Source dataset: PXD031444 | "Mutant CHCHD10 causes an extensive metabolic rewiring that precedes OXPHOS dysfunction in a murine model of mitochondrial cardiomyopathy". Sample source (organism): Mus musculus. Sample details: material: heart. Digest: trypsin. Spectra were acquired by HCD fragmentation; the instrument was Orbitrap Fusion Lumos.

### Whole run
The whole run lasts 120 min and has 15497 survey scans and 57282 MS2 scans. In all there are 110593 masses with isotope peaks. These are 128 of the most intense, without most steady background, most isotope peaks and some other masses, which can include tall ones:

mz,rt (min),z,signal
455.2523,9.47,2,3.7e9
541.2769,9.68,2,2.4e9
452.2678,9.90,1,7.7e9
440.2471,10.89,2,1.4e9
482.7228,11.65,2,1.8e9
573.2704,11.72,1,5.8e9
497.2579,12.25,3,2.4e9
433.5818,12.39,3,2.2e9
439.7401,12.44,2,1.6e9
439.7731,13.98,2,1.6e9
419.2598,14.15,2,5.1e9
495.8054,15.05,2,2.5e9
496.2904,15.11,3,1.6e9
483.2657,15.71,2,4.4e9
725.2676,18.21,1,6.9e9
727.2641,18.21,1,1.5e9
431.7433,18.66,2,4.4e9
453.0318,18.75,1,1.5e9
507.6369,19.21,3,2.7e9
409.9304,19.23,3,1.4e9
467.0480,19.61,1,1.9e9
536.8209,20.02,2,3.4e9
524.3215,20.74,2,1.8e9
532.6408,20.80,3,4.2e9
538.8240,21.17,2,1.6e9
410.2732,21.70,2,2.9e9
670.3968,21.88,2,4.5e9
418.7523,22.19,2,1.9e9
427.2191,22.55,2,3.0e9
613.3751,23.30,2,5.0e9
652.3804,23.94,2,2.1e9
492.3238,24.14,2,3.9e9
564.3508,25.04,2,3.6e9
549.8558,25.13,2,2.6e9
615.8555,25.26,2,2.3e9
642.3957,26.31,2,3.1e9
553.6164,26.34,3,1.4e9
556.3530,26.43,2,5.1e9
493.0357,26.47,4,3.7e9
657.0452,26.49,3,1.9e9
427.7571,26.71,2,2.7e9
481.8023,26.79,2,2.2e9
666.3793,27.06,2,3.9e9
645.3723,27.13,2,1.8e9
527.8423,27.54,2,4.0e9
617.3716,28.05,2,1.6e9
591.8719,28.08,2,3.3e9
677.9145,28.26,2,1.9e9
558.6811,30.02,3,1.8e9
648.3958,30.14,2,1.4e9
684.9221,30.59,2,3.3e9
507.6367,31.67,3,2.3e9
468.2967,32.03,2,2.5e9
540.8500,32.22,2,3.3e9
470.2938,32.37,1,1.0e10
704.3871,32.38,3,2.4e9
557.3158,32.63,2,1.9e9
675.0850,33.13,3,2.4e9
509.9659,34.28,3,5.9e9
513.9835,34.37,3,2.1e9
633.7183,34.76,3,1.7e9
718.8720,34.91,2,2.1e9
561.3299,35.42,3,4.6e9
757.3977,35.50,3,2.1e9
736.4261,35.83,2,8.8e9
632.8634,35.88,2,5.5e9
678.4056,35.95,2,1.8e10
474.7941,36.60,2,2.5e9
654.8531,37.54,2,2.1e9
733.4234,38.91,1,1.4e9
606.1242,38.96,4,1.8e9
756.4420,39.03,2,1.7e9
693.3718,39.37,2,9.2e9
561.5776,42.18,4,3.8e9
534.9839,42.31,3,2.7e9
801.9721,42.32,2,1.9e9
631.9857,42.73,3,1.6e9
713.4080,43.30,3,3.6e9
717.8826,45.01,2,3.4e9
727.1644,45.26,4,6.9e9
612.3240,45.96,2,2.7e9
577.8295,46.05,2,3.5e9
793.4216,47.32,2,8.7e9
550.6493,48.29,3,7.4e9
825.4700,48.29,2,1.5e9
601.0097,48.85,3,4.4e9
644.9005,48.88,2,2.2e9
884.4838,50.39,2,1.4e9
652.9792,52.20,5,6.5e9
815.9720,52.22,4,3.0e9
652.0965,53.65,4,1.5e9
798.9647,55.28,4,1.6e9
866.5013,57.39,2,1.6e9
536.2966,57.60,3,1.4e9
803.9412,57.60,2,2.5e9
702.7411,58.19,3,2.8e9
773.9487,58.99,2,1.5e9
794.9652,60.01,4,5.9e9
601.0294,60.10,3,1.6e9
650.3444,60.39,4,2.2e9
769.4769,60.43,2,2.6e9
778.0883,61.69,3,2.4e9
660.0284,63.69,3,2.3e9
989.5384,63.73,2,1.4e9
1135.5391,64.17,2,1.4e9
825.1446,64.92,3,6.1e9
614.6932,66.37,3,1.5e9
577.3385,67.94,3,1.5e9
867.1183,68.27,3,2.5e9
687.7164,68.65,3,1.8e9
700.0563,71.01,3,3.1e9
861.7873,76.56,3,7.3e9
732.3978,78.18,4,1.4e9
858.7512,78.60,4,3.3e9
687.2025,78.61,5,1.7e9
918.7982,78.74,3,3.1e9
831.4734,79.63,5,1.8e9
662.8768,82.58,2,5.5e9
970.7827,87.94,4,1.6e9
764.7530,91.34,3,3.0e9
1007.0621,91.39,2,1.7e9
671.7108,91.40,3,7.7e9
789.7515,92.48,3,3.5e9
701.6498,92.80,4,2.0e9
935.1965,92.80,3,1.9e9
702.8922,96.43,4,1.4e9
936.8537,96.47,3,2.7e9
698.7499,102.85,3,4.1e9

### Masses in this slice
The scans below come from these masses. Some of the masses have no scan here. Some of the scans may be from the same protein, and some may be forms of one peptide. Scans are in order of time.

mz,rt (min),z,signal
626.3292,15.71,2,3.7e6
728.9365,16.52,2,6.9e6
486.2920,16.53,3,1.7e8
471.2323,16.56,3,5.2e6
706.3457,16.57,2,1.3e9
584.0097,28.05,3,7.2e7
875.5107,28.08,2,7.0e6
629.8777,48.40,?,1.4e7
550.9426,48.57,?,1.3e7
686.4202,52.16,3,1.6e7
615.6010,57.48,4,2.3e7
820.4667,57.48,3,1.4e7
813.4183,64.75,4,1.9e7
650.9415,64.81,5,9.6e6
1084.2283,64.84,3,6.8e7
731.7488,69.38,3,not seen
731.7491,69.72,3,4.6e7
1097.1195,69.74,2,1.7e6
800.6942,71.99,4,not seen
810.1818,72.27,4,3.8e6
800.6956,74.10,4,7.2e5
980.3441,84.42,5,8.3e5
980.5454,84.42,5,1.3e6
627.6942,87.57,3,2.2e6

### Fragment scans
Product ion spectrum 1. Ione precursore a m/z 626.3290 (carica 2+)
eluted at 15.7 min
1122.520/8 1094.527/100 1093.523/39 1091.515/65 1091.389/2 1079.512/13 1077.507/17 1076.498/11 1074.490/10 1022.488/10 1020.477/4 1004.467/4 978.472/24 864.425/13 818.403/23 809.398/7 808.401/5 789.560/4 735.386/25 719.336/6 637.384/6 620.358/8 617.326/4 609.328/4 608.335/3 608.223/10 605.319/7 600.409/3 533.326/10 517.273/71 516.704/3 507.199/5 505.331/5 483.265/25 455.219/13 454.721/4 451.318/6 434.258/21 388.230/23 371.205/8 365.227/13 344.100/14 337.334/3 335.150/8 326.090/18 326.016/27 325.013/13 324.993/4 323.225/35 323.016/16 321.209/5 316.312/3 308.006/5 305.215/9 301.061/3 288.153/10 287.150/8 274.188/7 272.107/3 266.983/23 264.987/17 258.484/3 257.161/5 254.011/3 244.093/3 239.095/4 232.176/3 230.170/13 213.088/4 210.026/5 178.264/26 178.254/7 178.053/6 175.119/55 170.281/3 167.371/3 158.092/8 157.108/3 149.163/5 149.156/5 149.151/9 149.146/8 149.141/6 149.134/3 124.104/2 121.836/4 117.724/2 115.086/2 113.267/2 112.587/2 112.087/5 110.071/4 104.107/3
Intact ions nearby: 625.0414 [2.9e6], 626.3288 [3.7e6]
Peaks accounted for:
175.12,y1
274.19,y2
388.23,y3
517.27,y4
719.34,y6
818.40,y7
434.26,b1
533.33,b2
620.36,b3
735.39,b4
864.43,b5
978.47,b6
157.11,y1-H2O
158.09,y1-NH3
257.16,y2-NH3
371.21,y3-NH3
505.33,a2
617.33,prec-H2O(2+)
112.09,imm(R-NH3)
305.22,tag ion
Top candidate: (tmtpro)-EVSDENVR (almost certain, 99%)

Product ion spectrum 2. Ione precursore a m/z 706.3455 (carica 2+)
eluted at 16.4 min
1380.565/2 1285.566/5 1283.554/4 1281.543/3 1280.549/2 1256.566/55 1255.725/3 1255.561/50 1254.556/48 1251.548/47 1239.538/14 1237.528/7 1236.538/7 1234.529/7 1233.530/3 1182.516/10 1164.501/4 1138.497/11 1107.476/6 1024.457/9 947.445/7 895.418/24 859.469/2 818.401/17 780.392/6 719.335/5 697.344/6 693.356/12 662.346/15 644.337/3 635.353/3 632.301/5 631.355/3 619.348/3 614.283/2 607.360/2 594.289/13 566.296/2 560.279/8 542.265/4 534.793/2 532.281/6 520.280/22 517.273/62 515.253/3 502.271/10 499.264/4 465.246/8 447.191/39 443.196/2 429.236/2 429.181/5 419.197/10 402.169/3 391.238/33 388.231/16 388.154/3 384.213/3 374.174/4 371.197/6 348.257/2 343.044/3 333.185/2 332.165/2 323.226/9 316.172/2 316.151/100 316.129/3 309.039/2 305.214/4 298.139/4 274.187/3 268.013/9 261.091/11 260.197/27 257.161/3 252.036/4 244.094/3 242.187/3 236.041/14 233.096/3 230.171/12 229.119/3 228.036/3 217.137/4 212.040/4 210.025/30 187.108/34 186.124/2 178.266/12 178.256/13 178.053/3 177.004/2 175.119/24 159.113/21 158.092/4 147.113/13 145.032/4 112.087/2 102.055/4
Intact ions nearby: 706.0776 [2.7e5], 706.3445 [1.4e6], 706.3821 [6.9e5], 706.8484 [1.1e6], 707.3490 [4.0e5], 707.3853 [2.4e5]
Against scan 1, this peptide measures about 160.03 Da heavier. Recurring here: scan 1's y1, y2, y3, y4, y6 and y7. Shifted by that mass: that scan's b1 to 594.29 (b2 here), b2 to 693.36 (b3 here), b3 to 780.39 (b4 here), b4 to 895.42 (b5 here), b5 to 1024.46 (b6 here).
Peaks accounted for:
175.12,y1
274.19,y2
388.23,y3
517.27,y4
632.30,y5
719.34,y6
818.40,y7
947.45,y8
465.25,b1
594.29,b2
693.36,b3
780.39,b4
895.42,b5
1024.46,b6
1138.50,b7
158.09,y1-NH3
257.16,y2-NH3
499.26,y4-H2O
566.30,a2
697.34,prec-H2O(2+)
298.14,int(EVS-H2O)
316.15,int(EVS)
102.06,imm(E)
112.09,imm(R-NH3)
305.21,tag ion
Top candidate: (tmtpro)-C(cam)EVSDENVR (almost certain, 99%)

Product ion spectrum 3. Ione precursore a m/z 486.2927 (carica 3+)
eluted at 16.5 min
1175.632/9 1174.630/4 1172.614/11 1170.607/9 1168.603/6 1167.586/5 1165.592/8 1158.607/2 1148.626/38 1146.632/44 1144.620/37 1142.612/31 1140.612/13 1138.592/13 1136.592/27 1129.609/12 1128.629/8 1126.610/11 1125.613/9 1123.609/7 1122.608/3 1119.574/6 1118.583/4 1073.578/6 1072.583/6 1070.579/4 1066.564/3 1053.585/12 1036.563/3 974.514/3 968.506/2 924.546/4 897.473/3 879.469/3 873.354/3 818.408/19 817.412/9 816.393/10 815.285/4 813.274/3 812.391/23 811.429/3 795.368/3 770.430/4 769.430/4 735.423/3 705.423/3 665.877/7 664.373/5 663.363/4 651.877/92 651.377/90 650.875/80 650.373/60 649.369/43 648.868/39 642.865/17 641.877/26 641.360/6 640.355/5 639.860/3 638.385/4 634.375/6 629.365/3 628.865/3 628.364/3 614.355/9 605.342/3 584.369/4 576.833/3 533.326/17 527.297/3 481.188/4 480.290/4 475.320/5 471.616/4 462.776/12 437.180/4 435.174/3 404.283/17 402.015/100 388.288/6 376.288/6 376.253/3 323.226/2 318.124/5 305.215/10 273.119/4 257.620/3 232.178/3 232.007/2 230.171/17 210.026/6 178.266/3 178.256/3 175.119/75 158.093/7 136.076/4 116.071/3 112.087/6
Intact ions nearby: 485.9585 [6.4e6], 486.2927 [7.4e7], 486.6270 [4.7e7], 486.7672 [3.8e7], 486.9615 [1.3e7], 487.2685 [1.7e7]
Peaks accounted for:
175.12,y1
924.55,y5
462.78,y5(2+)
1053.59,y6
527.30,y6(2+)
404.28,b1
533.33,b2
634.38,b3
735.42,b4
584.37,b5(2+)
641.88,b6(2+)
158.09,y1-NH3
273.12,y2-NH3
705.42,y3-NH3
1036.56,y6-NH3
376.29,a1
480.29,prec-H2O(3+)
112.09,imm(R-NH3)
305.22,tag ion
Top candidate: (tmtpro)-VETTK(tmtpro)DR (almost certain, 99%)

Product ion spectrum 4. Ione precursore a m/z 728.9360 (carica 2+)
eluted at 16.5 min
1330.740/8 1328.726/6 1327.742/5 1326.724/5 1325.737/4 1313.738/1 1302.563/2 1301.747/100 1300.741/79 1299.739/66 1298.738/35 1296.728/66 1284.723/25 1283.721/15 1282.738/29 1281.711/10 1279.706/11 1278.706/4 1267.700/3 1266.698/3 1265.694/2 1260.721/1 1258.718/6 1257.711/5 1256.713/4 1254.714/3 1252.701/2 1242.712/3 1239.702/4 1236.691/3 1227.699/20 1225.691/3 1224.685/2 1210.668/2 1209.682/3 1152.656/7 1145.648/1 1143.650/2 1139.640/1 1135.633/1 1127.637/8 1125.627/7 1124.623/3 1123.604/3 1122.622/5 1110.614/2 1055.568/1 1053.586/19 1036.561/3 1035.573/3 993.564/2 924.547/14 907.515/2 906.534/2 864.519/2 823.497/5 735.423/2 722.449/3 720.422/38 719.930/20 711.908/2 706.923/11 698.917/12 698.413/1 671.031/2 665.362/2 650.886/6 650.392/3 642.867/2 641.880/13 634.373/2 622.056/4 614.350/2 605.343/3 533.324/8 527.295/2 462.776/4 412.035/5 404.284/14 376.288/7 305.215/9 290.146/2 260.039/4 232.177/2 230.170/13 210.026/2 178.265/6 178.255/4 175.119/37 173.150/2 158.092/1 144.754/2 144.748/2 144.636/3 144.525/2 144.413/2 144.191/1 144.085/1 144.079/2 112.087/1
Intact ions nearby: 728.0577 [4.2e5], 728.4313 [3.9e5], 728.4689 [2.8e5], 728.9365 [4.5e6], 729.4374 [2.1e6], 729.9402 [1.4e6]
The same neutral mass as scan 3, in a different charge state and at about the same time. Recurring here: scan 3's b3, b4, b6(2+), y1, y5, y5(2+), y6 and y6(2+).
Peaks accounted for:
175.12,y1
290.15,y2
722.45,y3
823.50,y4
924.55,y5
462.78,y5(2+)
1053.59,y6
527.30,y6(2+)
404.28,b1
533.32,b2
634.37,b3
735.42,b4
641.88,b6(2+)
158.09,y1-NH3
906.53,y5-H2O
907.52,y5-NH3
1035.57,y6-H2O
1036.56,y6-NH3
376.29,a1
719.93,prec-H2O(2+)
720.42,prec-NH3(2+)
112.09,imm(R-NH3)
305.22,tag ion
Top candidate: (tmtpro)-VETTK(tmtpro)DR (almost certain, 99%)

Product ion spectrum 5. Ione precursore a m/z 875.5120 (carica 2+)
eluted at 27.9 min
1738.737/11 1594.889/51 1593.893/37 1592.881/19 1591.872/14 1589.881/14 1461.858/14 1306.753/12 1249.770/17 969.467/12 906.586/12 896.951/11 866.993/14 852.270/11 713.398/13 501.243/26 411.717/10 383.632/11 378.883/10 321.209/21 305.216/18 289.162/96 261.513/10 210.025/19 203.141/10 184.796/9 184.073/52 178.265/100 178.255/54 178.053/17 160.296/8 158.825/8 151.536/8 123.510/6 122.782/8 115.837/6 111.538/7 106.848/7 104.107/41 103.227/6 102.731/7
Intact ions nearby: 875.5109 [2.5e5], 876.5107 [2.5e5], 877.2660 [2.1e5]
Peaks accounted for:
289.16,y2
501.24,y4
713.40,y6
1249.77,b6
1461.86,b8
866.99,prec-NH3(2+)
305.22,tag ion
Top candidate: (tmtpro)-NGK(tmtpro)ELVPDNR (highly likely, 90%)

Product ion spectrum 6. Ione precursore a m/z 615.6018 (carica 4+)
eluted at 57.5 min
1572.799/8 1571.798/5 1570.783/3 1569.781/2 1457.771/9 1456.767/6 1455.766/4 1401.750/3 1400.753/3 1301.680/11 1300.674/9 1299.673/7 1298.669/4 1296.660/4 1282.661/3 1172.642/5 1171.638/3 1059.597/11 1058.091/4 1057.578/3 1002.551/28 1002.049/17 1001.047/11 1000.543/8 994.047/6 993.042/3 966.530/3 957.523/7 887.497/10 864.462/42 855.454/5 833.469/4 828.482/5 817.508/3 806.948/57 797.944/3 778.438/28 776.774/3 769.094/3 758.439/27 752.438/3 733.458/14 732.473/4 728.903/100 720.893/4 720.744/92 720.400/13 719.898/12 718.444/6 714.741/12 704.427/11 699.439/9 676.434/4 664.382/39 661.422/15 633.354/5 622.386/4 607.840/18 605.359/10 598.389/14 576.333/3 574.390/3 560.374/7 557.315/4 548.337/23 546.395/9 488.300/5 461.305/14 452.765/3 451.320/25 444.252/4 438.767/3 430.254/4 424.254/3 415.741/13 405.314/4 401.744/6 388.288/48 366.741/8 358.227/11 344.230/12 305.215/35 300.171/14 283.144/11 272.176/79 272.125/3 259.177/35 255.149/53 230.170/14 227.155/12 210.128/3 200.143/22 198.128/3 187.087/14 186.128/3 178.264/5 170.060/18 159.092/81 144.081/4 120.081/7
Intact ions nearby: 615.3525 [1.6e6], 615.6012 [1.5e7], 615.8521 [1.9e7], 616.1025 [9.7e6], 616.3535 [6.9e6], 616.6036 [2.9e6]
Peaks accounted for:
451.32,y1
598.39,y2
699.44,y3
828.48,y4
957.52,y5
557.32,y6(2+)
607.84,y7(2+)
664.38,y8(2+)
728.90,y9(2+)
778.44,y10(2+)
806.95,y11(2+)
864.46,y12(2+)
720.74,y13(3+)
758.44,y14(3+)
300.17,b2
732.47,b3
366.74,b3(2+)
424.25,b4(2+)
452.77,b5(2+)
719.90,y9-H2O(2+)
797.94,y11-H2O(2+)
855.45,y12-H2O(2+)
358.23,b3-NH3(2+)
415.74,b4-NH3(2+)
887.50,b5-NH3
444.25,b5-NH3(2+)
272.18,a2
272.13,int(DGV)
546.40,int(LK(tmtpro))
548.34,int(K(tmtpro)D)
605.36,int(K(tmtpro)DG)
661.42,int(LK(tmtpro)D)
704.43,int(K(tmtpro)DGV)
718.44,int(LK(tmtpro)DG)
120.08,imm(F)
159.09,imm(W)
305.22,tag ion
720.40,y9-H2O(2+) 13C
Top candidate: WLK(tmtpro)DGVELTREETFK(tmtpro) (almost certain, 99%)

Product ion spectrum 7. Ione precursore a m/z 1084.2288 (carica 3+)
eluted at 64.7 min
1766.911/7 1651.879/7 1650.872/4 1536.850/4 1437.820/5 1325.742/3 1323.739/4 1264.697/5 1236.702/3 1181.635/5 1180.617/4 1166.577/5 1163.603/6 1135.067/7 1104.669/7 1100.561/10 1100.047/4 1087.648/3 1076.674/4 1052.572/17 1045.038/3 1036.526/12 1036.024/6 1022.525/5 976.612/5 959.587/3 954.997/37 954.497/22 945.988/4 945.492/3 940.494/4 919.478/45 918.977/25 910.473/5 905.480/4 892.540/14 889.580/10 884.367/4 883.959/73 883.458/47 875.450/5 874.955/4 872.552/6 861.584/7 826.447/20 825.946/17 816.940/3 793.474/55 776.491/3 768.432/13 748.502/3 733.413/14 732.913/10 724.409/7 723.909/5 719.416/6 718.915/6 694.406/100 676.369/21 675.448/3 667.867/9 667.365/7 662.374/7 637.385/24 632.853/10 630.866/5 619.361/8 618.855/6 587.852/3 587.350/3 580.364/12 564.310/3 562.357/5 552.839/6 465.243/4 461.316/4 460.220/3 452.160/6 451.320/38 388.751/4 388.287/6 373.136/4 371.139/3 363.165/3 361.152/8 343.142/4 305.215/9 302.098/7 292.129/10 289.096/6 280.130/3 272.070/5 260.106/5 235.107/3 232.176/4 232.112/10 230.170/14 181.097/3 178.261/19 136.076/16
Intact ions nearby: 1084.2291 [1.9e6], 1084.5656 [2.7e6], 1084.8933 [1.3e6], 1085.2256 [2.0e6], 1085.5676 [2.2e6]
Peaks accounted for:
451.32,y1
580.36,y2
637.39,y3
694.41,y4
793.47,y5
892.54,y6
1052.57,y7
461.32,b1
562.36,b2
675.45,b3
776.49,b4
388.75,b4(2+)
889.58,b5
976.61,b6
1104.67,b7
552.84,b7(2+)
1264.70,b8
632.85,b8(2+)
676.37,b9(2+)
732.91,b10(2+)
768.43,b11(2+)
1650.87,b12
825.95,b12(2+)
883.46,b13(2+)
918.98,b14(2+)
954.50,b15(2+)
1036.02,b16(2+)
1100.05,b17(2+)
1163.60,y8-NH3
872.55,b5-NH3
959.59,b6-NH3
1087.65,b7-NH3
667.37,b9-H2O(2+)
723.91,b10-H2O(2+)
816.94,b12-H2O(2+)
945.49,b15-H2O(2+)
945.99,b15-NH3(2+)
748.50,a4
861.58,a5
1076.67,a7
1236.70,a8
232.11,int(C(cam)V-CO)
235.11,int(AY)
260.11,int(C(cam)V)
289.10,int(QC(cam))
292.13,int(YQ)
302.10,int(ADD)
343.14,int(C(cam)SL-H2O)
361.15,int(C(cam)SL)
363.17,int(AYQ)
373.14,int(ADDA)
452.16,int(YQC(cam))
136.08,imm(Y)
305.22,tag ion
667.87,b9-H2O(2+) 13C
724.41,b10-H2O(2+) 13C
733.41,b10(2+) 13C
826.45,b12(2+) 13C
883.96,b13(2+) 13C
919.48,b14(2+) 13C
955.00,b15(2+) 13C
1036.53,b16(2+) 13C
1651.88,b12 13C
Top candidate: (tmtpro)-RTLTISQC(cam)SLADDAAYQC(cam)VVGGEK(tmtpro) (almost certain, 99%)

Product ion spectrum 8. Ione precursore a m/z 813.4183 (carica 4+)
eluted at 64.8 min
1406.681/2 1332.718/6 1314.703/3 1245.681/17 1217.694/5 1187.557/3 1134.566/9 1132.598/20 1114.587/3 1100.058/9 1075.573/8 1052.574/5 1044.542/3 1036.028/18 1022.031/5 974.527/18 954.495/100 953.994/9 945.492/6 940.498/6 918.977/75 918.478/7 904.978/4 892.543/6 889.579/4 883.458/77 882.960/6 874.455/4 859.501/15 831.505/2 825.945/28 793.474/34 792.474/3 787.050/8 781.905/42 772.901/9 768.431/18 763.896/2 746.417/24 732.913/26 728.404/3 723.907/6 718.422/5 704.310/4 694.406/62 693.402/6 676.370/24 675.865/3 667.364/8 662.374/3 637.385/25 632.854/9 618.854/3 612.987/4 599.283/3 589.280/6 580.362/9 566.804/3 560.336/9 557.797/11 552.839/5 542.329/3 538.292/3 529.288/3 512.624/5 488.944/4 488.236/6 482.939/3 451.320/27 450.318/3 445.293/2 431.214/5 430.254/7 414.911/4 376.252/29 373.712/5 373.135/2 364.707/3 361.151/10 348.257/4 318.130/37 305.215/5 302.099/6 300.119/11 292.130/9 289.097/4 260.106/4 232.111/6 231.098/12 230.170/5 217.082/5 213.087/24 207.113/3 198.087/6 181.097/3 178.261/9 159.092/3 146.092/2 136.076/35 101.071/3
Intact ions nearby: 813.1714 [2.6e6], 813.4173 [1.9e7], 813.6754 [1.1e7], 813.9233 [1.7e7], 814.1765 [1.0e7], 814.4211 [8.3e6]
Same neutral mass as scan 7, in a different charge state and at about the same time. The peaks in common include that scan's b17(2+), y1, y2, y3, y4, y5, y6 and y7.
Peaks accounted for:
451.32,y1
580.36,y2
637.39,y3
694.41,y4
793.47,y5
892.54,y6
1052.57,y7
889.58,b5
445.29,b5(2+)
552.84,b7(2+)
632.85,b8(2+)
676.37,b9(2+)
732.91,b10(2+)
768.43,b11(2+)
825.95,b12(2+)
883.46,b13(2+)
918.98,b14(2+)
954.50,b15(2+)
1036.03,b16(2+)
1100.06,b17(2+)
667.36,b9-H2O(2+)
723.91,b10-H2O(2+)
874.46,b13-H2O(2+)
945.49,b15-H2O(2+)
232.11,int(C(cam)V-CO)
260.11,int(C(cam)V)
289.10,int(QC(cam))
292.13,int(YQ)
302.10,int(ADD)
373.14,int(ADDA)
101.07,imm(Q)
136.08,imm(Y)
305.22,tag ion
Top candidate: (tmtpro)-RTLTISQC(cam)SLADDAAYQC(cam)VVGGEK(tmtpro) (highly likely, 90%)

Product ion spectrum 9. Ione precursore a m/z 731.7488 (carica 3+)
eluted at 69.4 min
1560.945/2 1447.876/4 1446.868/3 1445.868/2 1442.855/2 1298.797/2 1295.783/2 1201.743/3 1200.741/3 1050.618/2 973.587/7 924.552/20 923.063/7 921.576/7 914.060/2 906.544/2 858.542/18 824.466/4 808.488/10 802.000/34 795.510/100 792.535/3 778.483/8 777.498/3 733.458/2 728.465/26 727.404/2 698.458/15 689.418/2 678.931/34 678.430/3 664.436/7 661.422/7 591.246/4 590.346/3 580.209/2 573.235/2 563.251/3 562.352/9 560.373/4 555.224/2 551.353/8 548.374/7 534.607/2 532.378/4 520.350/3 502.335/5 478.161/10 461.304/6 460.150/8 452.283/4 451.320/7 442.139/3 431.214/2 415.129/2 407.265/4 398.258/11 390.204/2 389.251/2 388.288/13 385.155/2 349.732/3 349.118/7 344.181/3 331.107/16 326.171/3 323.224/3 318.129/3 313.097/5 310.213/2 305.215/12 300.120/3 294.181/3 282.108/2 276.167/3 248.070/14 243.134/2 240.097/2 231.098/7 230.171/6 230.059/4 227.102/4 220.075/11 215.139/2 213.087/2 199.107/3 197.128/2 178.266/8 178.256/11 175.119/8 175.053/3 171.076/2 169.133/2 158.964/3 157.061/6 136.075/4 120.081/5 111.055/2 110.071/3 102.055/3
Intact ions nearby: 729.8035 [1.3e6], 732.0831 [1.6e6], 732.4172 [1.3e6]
Peaks accounted for:
175.12,y1
276.17,y2
389.25,y3
502.34,y4
698.46,y6
349.73,y6(2+)
795.51,y7
398.26,y7(2+)
924.55,y8
678.93,y9(2+)
728.47,y10(2+)
802.00,y11(2+)
858.54,y12(2+)
923.06,y13(2+)
973.59,y14(2+)
248.07,b2
349.12,b3
478.16,b4
591.25,b5
777.50,y7-H2O
778.48,y7-NH3
906.54,y8-H2O
914.06,y13-H2O(2+)
230.06,b2-H2O
331.11,b3-H2O
460.15,b4-H2O
573.24,b5-H2O
220.08,a2
563.25,a5
169.13,int(PV-CO)
197.13,int(PV)
199.11,int(EP-CO)
213.09,int(TE-H2O)
215.14,int(IT)
227.10,int(EP)
231.10,int(TE)
243.13,int(EL)
294.18,int(PPV)
300.12,int(STE-H2O)
310.21,int(PVL)
318.13,int(STE)
326.17,int(TEL-H2O)
344.18,int(TEL)
390.20,int(ELF)
407.27,int(PPVL)
431.21,int(STEL)
520.35,int(PPVLI)
532.38,int(VK(tmtpro))
562.35,int(K(tmtpro)E)
661.42,int(VK(tmtpro)E)
792.54,int(LFVK(tmtpro))
808.49,int(FVK(tmtpro)E)
102.06,imm(E)
120.08,imm(F)
305.22,tag ion
Top candidate: C(cam)STELFVK(tmtpro)EPPVLITR (almost certain, 99%)

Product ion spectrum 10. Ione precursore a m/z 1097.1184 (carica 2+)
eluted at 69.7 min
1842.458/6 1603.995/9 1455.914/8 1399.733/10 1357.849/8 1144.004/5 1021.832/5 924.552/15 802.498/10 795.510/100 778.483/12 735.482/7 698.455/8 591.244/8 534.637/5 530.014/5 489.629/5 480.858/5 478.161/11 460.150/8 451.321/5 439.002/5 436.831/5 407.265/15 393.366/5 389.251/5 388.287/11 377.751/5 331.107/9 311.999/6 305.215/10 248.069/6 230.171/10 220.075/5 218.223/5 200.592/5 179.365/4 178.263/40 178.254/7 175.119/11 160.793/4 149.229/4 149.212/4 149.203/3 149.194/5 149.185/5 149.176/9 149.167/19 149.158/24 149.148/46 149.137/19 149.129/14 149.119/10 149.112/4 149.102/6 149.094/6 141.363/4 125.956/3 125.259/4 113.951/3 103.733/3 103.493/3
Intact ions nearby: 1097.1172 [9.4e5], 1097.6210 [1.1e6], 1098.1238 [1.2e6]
Same neutral mass as scan 9, in a different charge state and at about the same time. The peaks in common include that scan's b2, b4, b5, y1, y3, y6, y7 and y8.
Peaks accounted for:
175.12,y1
389.25,y3
698.46,y6
795.51,y7
924.55,y8
1455.91,y10
248.07,b2
478.16,b4
591.24,b5
778.48,y7-NH3
331.11,b3-H2O
460.15,b4-H2O
220.08,a2
407.27,int(PPVL)
305.22,tag ion
Top candidate: C(cam)STELFVK(tmtpro)EPPVLITR (almost certain, 99%)

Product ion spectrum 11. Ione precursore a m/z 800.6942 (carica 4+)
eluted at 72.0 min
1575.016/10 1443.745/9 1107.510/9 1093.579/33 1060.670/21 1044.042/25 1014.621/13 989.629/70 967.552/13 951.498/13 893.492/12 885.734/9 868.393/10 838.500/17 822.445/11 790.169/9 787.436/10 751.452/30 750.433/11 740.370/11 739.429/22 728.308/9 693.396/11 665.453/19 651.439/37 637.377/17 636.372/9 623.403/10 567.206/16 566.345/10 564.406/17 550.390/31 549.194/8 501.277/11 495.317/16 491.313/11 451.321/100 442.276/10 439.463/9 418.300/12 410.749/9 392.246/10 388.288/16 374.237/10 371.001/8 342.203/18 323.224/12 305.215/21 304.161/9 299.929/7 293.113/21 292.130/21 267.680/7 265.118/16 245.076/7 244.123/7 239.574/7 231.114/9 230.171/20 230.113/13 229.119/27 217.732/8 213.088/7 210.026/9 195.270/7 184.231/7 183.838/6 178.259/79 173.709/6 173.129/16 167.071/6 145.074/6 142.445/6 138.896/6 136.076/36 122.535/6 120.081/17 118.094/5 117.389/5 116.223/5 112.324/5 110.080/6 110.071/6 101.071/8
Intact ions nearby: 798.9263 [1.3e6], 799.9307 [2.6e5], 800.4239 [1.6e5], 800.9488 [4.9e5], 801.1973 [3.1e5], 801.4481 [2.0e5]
Peaks accounted for:
451.32,y1
550.39,y2
651.44,y3
1014.62,y6
392.25,b1
491.31,b2
739.43,b4
838.50,b5
967.55,b6
893.49,b11(2+)
1044.04,b14(2+)
1093.58,b15(2+)
120.08,imm(F)
136.08,imm(Y)
305.22,tag ion
Top candidate: (tmtpro)-SVFTVEGAEK(tmtpro)EDEGVYTVTVK(tmtpro) (almost certain, 99%)

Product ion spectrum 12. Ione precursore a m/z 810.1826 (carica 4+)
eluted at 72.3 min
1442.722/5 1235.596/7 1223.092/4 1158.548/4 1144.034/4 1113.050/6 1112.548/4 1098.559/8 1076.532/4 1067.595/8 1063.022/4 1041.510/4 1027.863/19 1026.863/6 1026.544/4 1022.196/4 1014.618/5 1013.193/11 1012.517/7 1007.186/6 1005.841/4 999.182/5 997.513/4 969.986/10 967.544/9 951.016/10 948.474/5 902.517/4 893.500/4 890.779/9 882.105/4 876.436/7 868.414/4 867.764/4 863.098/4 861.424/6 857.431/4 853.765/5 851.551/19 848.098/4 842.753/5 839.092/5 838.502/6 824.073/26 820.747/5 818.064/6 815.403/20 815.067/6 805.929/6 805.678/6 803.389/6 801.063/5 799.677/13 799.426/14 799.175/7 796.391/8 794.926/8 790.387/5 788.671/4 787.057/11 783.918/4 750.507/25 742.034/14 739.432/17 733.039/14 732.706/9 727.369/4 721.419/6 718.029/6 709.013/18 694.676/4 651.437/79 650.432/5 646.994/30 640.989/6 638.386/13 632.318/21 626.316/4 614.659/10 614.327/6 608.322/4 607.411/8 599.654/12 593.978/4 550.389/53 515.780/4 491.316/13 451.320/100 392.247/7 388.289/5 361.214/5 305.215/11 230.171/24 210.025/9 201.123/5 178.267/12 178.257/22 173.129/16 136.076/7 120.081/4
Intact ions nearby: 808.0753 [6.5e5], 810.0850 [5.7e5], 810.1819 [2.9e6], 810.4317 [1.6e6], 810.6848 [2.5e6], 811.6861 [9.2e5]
Compared with scan 11, the neutral mass is about 37.95 Da heavier. Shared peaks include scan 11's b4, b5, b6, b11(2+), y1, y2, y3 and y6. Shifted by that mass, divided by the ion's charge: that scan's b14(2+) to 1063.02, b15(2+) to 1112.55.
Peaks accounted for:
451.32,y1
550.39,y2
651.44,y3
750.51,y4
851.55,y5
1014.62,y6
392.25,b1
491.32,b2
638.39,b3
739.43,b4
838.50,b5
967.54,b6
893.50,b11(2+)
969.99,b12(2+)
1063.02,b14(2+)
1112.55,b15(2+)
721.42,b4-H2O
1235.60,b17-H2O(2+)
805.68,prec-H2O(4+)
805.93,prec-NH3(4+)
120.08,imm(F)
136.08,imm(Y)
305.22,tag ion
1113.05,b15(2+) 13C
Top candidate: (tmtpro)-SVFTVEGAEK(tmtpro)EDEGVYTVTVK(tmtpro) + a calcium ion in place of two protons (+37.947 Da) (site open) (highly likely, 90%)

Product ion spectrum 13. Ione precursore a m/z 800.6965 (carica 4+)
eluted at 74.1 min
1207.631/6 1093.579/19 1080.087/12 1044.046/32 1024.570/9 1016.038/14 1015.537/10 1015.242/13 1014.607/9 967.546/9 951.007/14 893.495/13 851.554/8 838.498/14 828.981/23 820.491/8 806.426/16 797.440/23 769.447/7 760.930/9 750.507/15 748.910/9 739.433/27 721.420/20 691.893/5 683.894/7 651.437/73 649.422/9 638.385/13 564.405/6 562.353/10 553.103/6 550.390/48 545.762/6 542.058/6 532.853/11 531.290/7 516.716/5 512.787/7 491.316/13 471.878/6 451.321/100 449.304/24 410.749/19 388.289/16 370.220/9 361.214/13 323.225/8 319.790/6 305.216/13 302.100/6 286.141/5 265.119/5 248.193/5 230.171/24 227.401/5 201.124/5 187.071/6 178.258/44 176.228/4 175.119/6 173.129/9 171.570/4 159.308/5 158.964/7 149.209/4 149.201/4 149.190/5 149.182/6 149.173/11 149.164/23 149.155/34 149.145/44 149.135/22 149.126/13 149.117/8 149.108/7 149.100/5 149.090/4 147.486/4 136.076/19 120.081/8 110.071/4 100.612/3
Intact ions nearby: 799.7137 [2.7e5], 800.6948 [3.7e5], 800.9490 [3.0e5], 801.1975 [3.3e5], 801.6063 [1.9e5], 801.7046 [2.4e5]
Same precursor as scan 11, but 2 min later. The peaks in common include that scan's b5, b6, b11(2+), b14(2+), b15(2+), y1, y2 and y3.
Peaks accounted for:
451.32,y1
550.39,y2
651.44,y3
750.51,y4
851.55,y5
491.32,b2
638.39,b3
739.43,b4
838.50,b5
967.55,b6
1024.57,b7
828.98,b10(2+)
893.50,b11(2+)
951.01,b12(2+)
1015.54,b13(2+)
1044.05,b14(2+)
1093.58,b15(2+)
1080.09,y14-NH3(2+)
721.42,b4-H2O
820.49,b5-H2O
173.13,int(TV-CO)
187.07,int(EG)
201.12,int(TV)
265.12,int(YT)
286.14,int(VEG)
302.10,int(DEG)
562.35,int(EK(tmtpro))
806.43,int(EK(tmtpro)ED)
120.08,imm(F)
136.08,imm(Y)
305.22,tag ion
1016.04,b13(2+) 13C
Top candidate: (tmtpro)-SVFTVEGAEK(tmtpro)EDEGVYTVTVK(tmtpro) (almost certain, 99%)

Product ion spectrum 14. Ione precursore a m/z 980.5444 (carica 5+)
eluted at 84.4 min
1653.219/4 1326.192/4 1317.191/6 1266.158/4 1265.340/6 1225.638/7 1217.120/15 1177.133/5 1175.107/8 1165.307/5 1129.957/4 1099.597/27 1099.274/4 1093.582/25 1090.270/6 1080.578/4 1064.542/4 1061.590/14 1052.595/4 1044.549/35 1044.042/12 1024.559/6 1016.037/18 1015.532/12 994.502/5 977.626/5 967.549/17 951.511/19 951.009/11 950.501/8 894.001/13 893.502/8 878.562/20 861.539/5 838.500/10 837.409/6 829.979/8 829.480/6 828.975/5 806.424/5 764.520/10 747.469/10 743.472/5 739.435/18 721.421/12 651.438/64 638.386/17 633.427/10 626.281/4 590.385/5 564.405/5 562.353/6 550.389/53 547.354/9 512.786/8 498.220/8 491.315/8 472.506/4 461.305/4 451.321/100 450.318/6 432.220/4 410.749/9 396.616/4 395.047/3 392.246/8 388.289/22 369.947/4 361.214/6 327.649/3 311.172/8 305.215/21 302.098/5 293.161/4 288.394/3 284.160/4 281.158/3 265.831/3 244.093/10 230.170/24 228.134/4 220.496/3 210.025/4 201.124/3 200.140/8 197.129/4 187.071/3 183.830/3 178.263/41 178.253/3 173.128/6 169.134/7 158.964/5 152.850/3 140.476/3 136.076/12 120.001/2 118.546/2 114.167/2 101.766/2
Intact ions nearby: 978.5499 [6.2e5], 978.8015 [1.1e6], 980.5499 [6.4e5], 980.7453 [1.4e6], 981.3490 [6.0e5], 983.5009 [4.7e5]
Peaks accounted for:
451.32,y1
550.39,y2
651.44,y3
764.52,y4
878.56,y5
977.63,y6
392.25,b1
491.32,b2
638.39,b3
739.44,b4
838.50,b5
967.55,b6
1024.56,b7
828.98,b10(2+)
893.50,b11(2+)
951.01,b12(2+)
1015.53,b13(2+)
1044.04,b14(2+)
1093.58,b15(2+)
1175.11,b16(2+)
1225.64,b17(2+)
1099.27,b22(3+)
633.43,y3-H2O
861.54,y5-NH3
721.42,b4-H2O
1217.12,b17-NH3(2+)
1266.16,b18-H2O(2+)
1317.19,b19-NH3(2+)
169.13,int(PV-CO)
173.13,int(TV-CO)
187.07,int(EG)
197.13,int(PV)
200.14,int(QV-CO)
201.12,int(TV)
228.13,int(QV)
244.09,int(DQ)
302.10,int(DEG)
311.17,int(NPV)
498.22,int(PVGED)
547.35,int(K(tmtpro)N)
562.35,int(EK(tmtpro))
626.28,int(PVGEDQ)
743.47,int(VK(tmtpro)NP)
747.47,int(TVK(tmtpro)N)
806.42,int(EK(tmtpro)ED)
136.08,imm(Y)
305.22,tag ion
829.48,b10(2+) 13C
829.98,b10(2+) 13C2
894.00,b11(2+) 13C
951.51,b12(2+) 13C
1016.04,b13(2+) 13C
1044.55,b14(2+) 13C
Top candidate: (tmtpro)-SVFTVEGAEK(tmtpro)EDEGVYTVTVK(tmtpro)NPVGEDQVNLTVK(tmtpro) selected as M+1 (highly likely, 90%) or (tmtpro)-SVFTVEGAEK(tmtpro)EDEGVYTVTVK(tmtpro)N(deam)PVGEDQVNLTVK(tmtpro) (less likely, 5%)
A deamidated peptide is hard to tell from a heavier isotope of the unmodified one.

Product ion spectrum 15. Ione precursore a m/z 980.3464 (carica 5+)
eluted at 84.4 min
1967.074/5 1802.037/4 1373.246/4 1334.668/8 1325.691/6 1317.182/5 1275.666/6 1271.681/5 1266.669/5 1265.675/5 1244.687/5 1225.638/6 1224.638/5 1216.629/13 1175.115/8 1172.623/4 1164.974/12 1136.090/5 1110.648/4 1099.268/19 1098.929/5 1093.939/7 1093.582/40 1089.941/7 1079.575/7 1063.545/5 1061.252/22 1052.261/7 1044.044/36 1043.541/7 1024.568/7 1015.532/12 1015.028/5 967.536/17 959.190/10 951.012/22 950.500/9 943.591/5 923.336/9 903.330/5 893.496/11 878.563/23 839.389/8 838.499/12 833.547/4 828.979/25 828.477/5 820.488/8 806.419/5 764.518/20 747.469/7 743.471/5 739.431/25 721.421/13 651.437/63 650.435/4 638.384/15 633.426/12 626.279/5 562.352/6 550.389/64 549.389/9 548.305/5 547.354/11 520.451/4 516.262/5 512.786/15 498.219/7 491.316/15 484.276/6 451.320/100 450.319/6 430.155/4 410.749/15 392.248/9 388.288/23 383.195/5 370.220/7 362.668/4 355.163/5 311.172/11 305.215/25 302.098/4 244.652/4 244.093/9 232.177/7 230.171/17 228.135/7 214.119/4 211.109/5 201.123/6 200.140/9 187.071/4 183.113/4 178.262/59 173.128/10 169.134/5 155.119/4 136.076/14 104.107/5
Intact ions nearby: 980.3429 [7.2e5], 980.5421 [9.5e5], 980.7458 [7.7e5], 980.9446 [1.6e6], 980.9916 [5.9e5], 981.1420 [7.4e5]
Compared with scan 13, the neutral mass is about 1697.94 Da heavier. Recurring here: scan 13's b11(2+), b12(2+), b13(2+), b14(2+), b15(2+), y1, y2 and y3.
Peaks accounted for:
451.32,y1
550.39,y2
651.44,y3
764.52,y4
878.56,y5
392.25,b1
491.32,b2
638.38,b3
739.43,b4
838.50,b5
967.54,b6
1024.57,b7
1224.64,b9
828.98,b10(2+)
893.50,b11(2+)
951.01,b12(2+)
1015.53,b13(2+)
1044.04,b14(2+)
1093.58,b15(2+)
1175.12,b16(2+)
1225.64,b17(2+)
1325.69,b19(2+)
1061.25,b21(3+)
1099.27,b22(3+)
633.43,y3-H2O
721.42,b4-H2O
820.49,b5-H2O
1216.63,b17-H2O(2+)
1317.18,b19-NH3(2+)
173.13,int(TV-CO)
183.11,int(TV-H2O)
187.07,int(EG)
200.14,int(QV-CO)
201.12,int(TV)
214.12,int(VN)
228.14,int(QV)
244.09,int(DQ)
302.10,int(DEG)
311.17,int(NPV)
383.20,int(PVGE)
430.16,int(GEDQ)
498.22,int(PVGED)
547.35,int(K(tmtpro)N)
562.35,int(EK(tmtpro))
626.28,int(PVGEDQ)
743.47,int(VK(tmtpro)NP)
747.47,int(TVK(tmtpro)N)
806.42,int(EK(tmtpro)ED)
136.08,imm(Y)
305.22,tag ion
Top candidate: (tmtpro)-SVFTVEGAEK(tmtpro)EDEGVYTVTVK(tmtpro)NPVGEDQVNLTVK(tmtpro) (almost certain, 99%)

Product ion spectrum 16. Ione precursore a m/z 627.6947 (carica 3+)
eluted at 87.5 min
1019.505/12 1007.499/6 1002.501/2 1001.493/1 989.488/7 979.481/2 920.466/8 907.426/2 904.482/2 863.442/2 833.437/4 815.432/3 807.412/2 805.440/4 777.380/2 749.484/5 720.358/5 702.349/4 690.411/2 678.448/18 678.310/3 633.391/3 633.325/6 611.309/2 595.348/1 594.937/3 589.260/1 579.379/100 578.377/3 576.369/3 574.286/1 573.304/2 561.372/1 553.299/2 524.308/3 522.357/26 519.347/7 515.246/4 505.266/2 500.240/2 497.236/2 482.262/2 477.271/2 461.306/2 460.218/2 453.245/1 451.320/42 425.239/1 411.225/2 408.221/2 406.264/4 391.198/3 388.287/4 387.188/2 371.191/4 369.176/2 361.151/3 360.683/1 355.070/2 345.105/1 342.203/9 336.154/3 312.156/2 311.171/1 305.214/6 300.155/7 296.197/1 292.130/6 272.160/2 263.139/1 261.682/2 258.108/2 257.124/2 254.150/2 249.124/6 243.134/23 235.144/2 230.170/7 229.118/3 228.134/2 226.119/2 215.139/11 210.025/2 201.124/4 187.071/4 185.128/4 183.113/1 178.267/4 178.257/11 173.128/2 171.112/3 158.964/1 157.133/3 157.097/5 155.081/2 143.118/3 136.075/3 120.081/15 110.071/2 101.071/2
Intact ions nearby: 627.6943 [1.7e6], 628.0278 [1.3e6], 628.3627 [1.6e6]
Peaks accounted for:
451.32,y1
522.36,y2
261.68,y2(2+)
579.38,y3
678.45,y4
749.48,y5
243.13,b2
342.20,b3
505.27,b4
633.33,b5
720.36,b6
833.44,b7
904.48,b8
1019.51,b9
561.37,y3-H2O
702.35,b6-H2O
815.43,b7-H2O
1001.49,b9-H2O
215.14,a2
477.27,a4
143.12,int(AV-CO)
157.10,int(VG)
157.13,int(IA-CO)
171.11,int(AV)
173.13,int(SI-CO)
183.11,int(SI-H2O)
185.13,int(IA)
187.07,int(AD)
201.12,int(SI)
228.13,int(AVG)
229.12,int(EV)
235.14,int(VY-CO)
254.15,int(SIA-H2O)
263.14,int(VY)
272.16,int(SIA)
292.13,int(YQ)
300.16,int(IAD)
371.19,int(ADLA)
387.19,int(SIAD)
391.20,int(VYQ)
101.07,imm(Q)
136.08,imm(Y)
305.21,tag ion
Top candidate: LEVYQSIADLAVGAK(tmtpro) (almost certain, 99%)

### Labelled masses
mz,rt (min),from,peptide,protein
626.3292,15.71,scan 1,(tmtpro)-EVSDENVR,Mybpc3
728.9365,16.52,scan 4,(tmtpro)-VETTK(tmtpro)DR,Mybpc3 (or a close relative)
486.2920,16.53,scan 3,(tmtpro)-VETTK(tmtpro)DR,Mybpc3 (or a close relative)
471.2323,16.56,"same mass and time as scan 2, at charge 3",(tmtpro)-C(cam)EVSDENVR,Mybpc3
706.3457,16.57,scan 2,(tmtpro)-C(cam)EVSDENVR,Mybpc3
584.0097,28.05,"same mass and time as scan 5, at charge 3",(tmtpro)-NGK(tmtpro)ELVPDNR,Mybpc3
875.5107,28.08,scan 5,(tmtpro)-NGK(tmtpro)ELVPDNR,Mybpc3
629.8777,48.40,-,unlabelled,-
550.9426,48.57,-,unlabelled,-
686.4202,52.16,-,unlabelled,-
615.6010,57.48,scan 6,WLK(tmtpro)DGVELTREETFK(tmtpro),Mybpc3
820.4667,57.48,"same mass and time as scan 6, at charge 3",WLK(tmtpro)DGVELTREETFK(tmtpro),Mybpc3
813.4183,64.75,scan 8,(tmtpro)-RTLTISQC(cam)SLADDAAYQC(cam)VVGGEK(tmtpro),Mybpc3
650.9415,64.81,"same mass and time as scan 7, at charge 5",(tmtpro)-RTLTISQC(cam)SLADDAAYQC(cam)VVGGEK(tmtpro),Mybpc3
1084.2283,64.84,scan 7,(tmtpro)-RTLTISQC(cam)SLADDAAYQC(cam)VVGGEK(tmtpro),Mybpc3
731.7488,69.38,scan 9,C(cam)STELFVK(tmtpro)EPPVLITR,Mybpc3
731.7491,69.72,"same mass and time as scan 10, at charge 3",C(cam)STELFVK(tmtpro)EPPVLITR,Mybpc3
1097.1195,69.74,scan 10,C(cam)STELFVK(tmtpro)EPPVLITR,Mybpc3
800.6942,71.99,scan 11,(tmtpro)-SVFTVEGAEK(tmtpro)EDEGVYTVTVK(tmtpro),Mybpc3
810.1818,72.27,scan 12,(tmtpro)-SVFTVEGAEK(tmtpro)EDEGVYTVTVK(tmtpro) with a calcium ion in place of two protons (+37.947 Da); the site is not settled,Mybpc3
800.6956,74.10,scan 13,(tmtpro)-SVFTVEGAEK(tmtpro)EDEGVYTVTVK(tmtpro),Mybpc3
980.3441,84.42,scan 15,(tmtpro)-SVFTVEGAEK(tmtpro)EDEGVYTVTVK(tmtpro)NPVGEDQVNLTVK(tmtpro),Mybpc3
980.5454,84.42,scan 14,(tmtpro)-SVFTVEGAEK(tmtpro)EDEGVYTVTVK(tmtpro)NPVGEDQVNLTVK(tmtpro) selected as M+1,Mybpc3
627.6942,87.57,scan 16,LEVYQSIADLAVGAK(tmtpro),Mybpc3

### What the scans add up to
- Scans 1, 2, 3, 4, 5, 6, 7, 8, 9, 10, 11, 12, 13, 14, 15 and 16: 10 peptides of Myosin-binding protein C, cardiac-type (Mybpc3, O70468). These scans cover residues 415-454, 482-496, 541-555, 562-570, 576-585 and 723-763 of its 1270 residues. 1 of the peptides could also come from a close relative.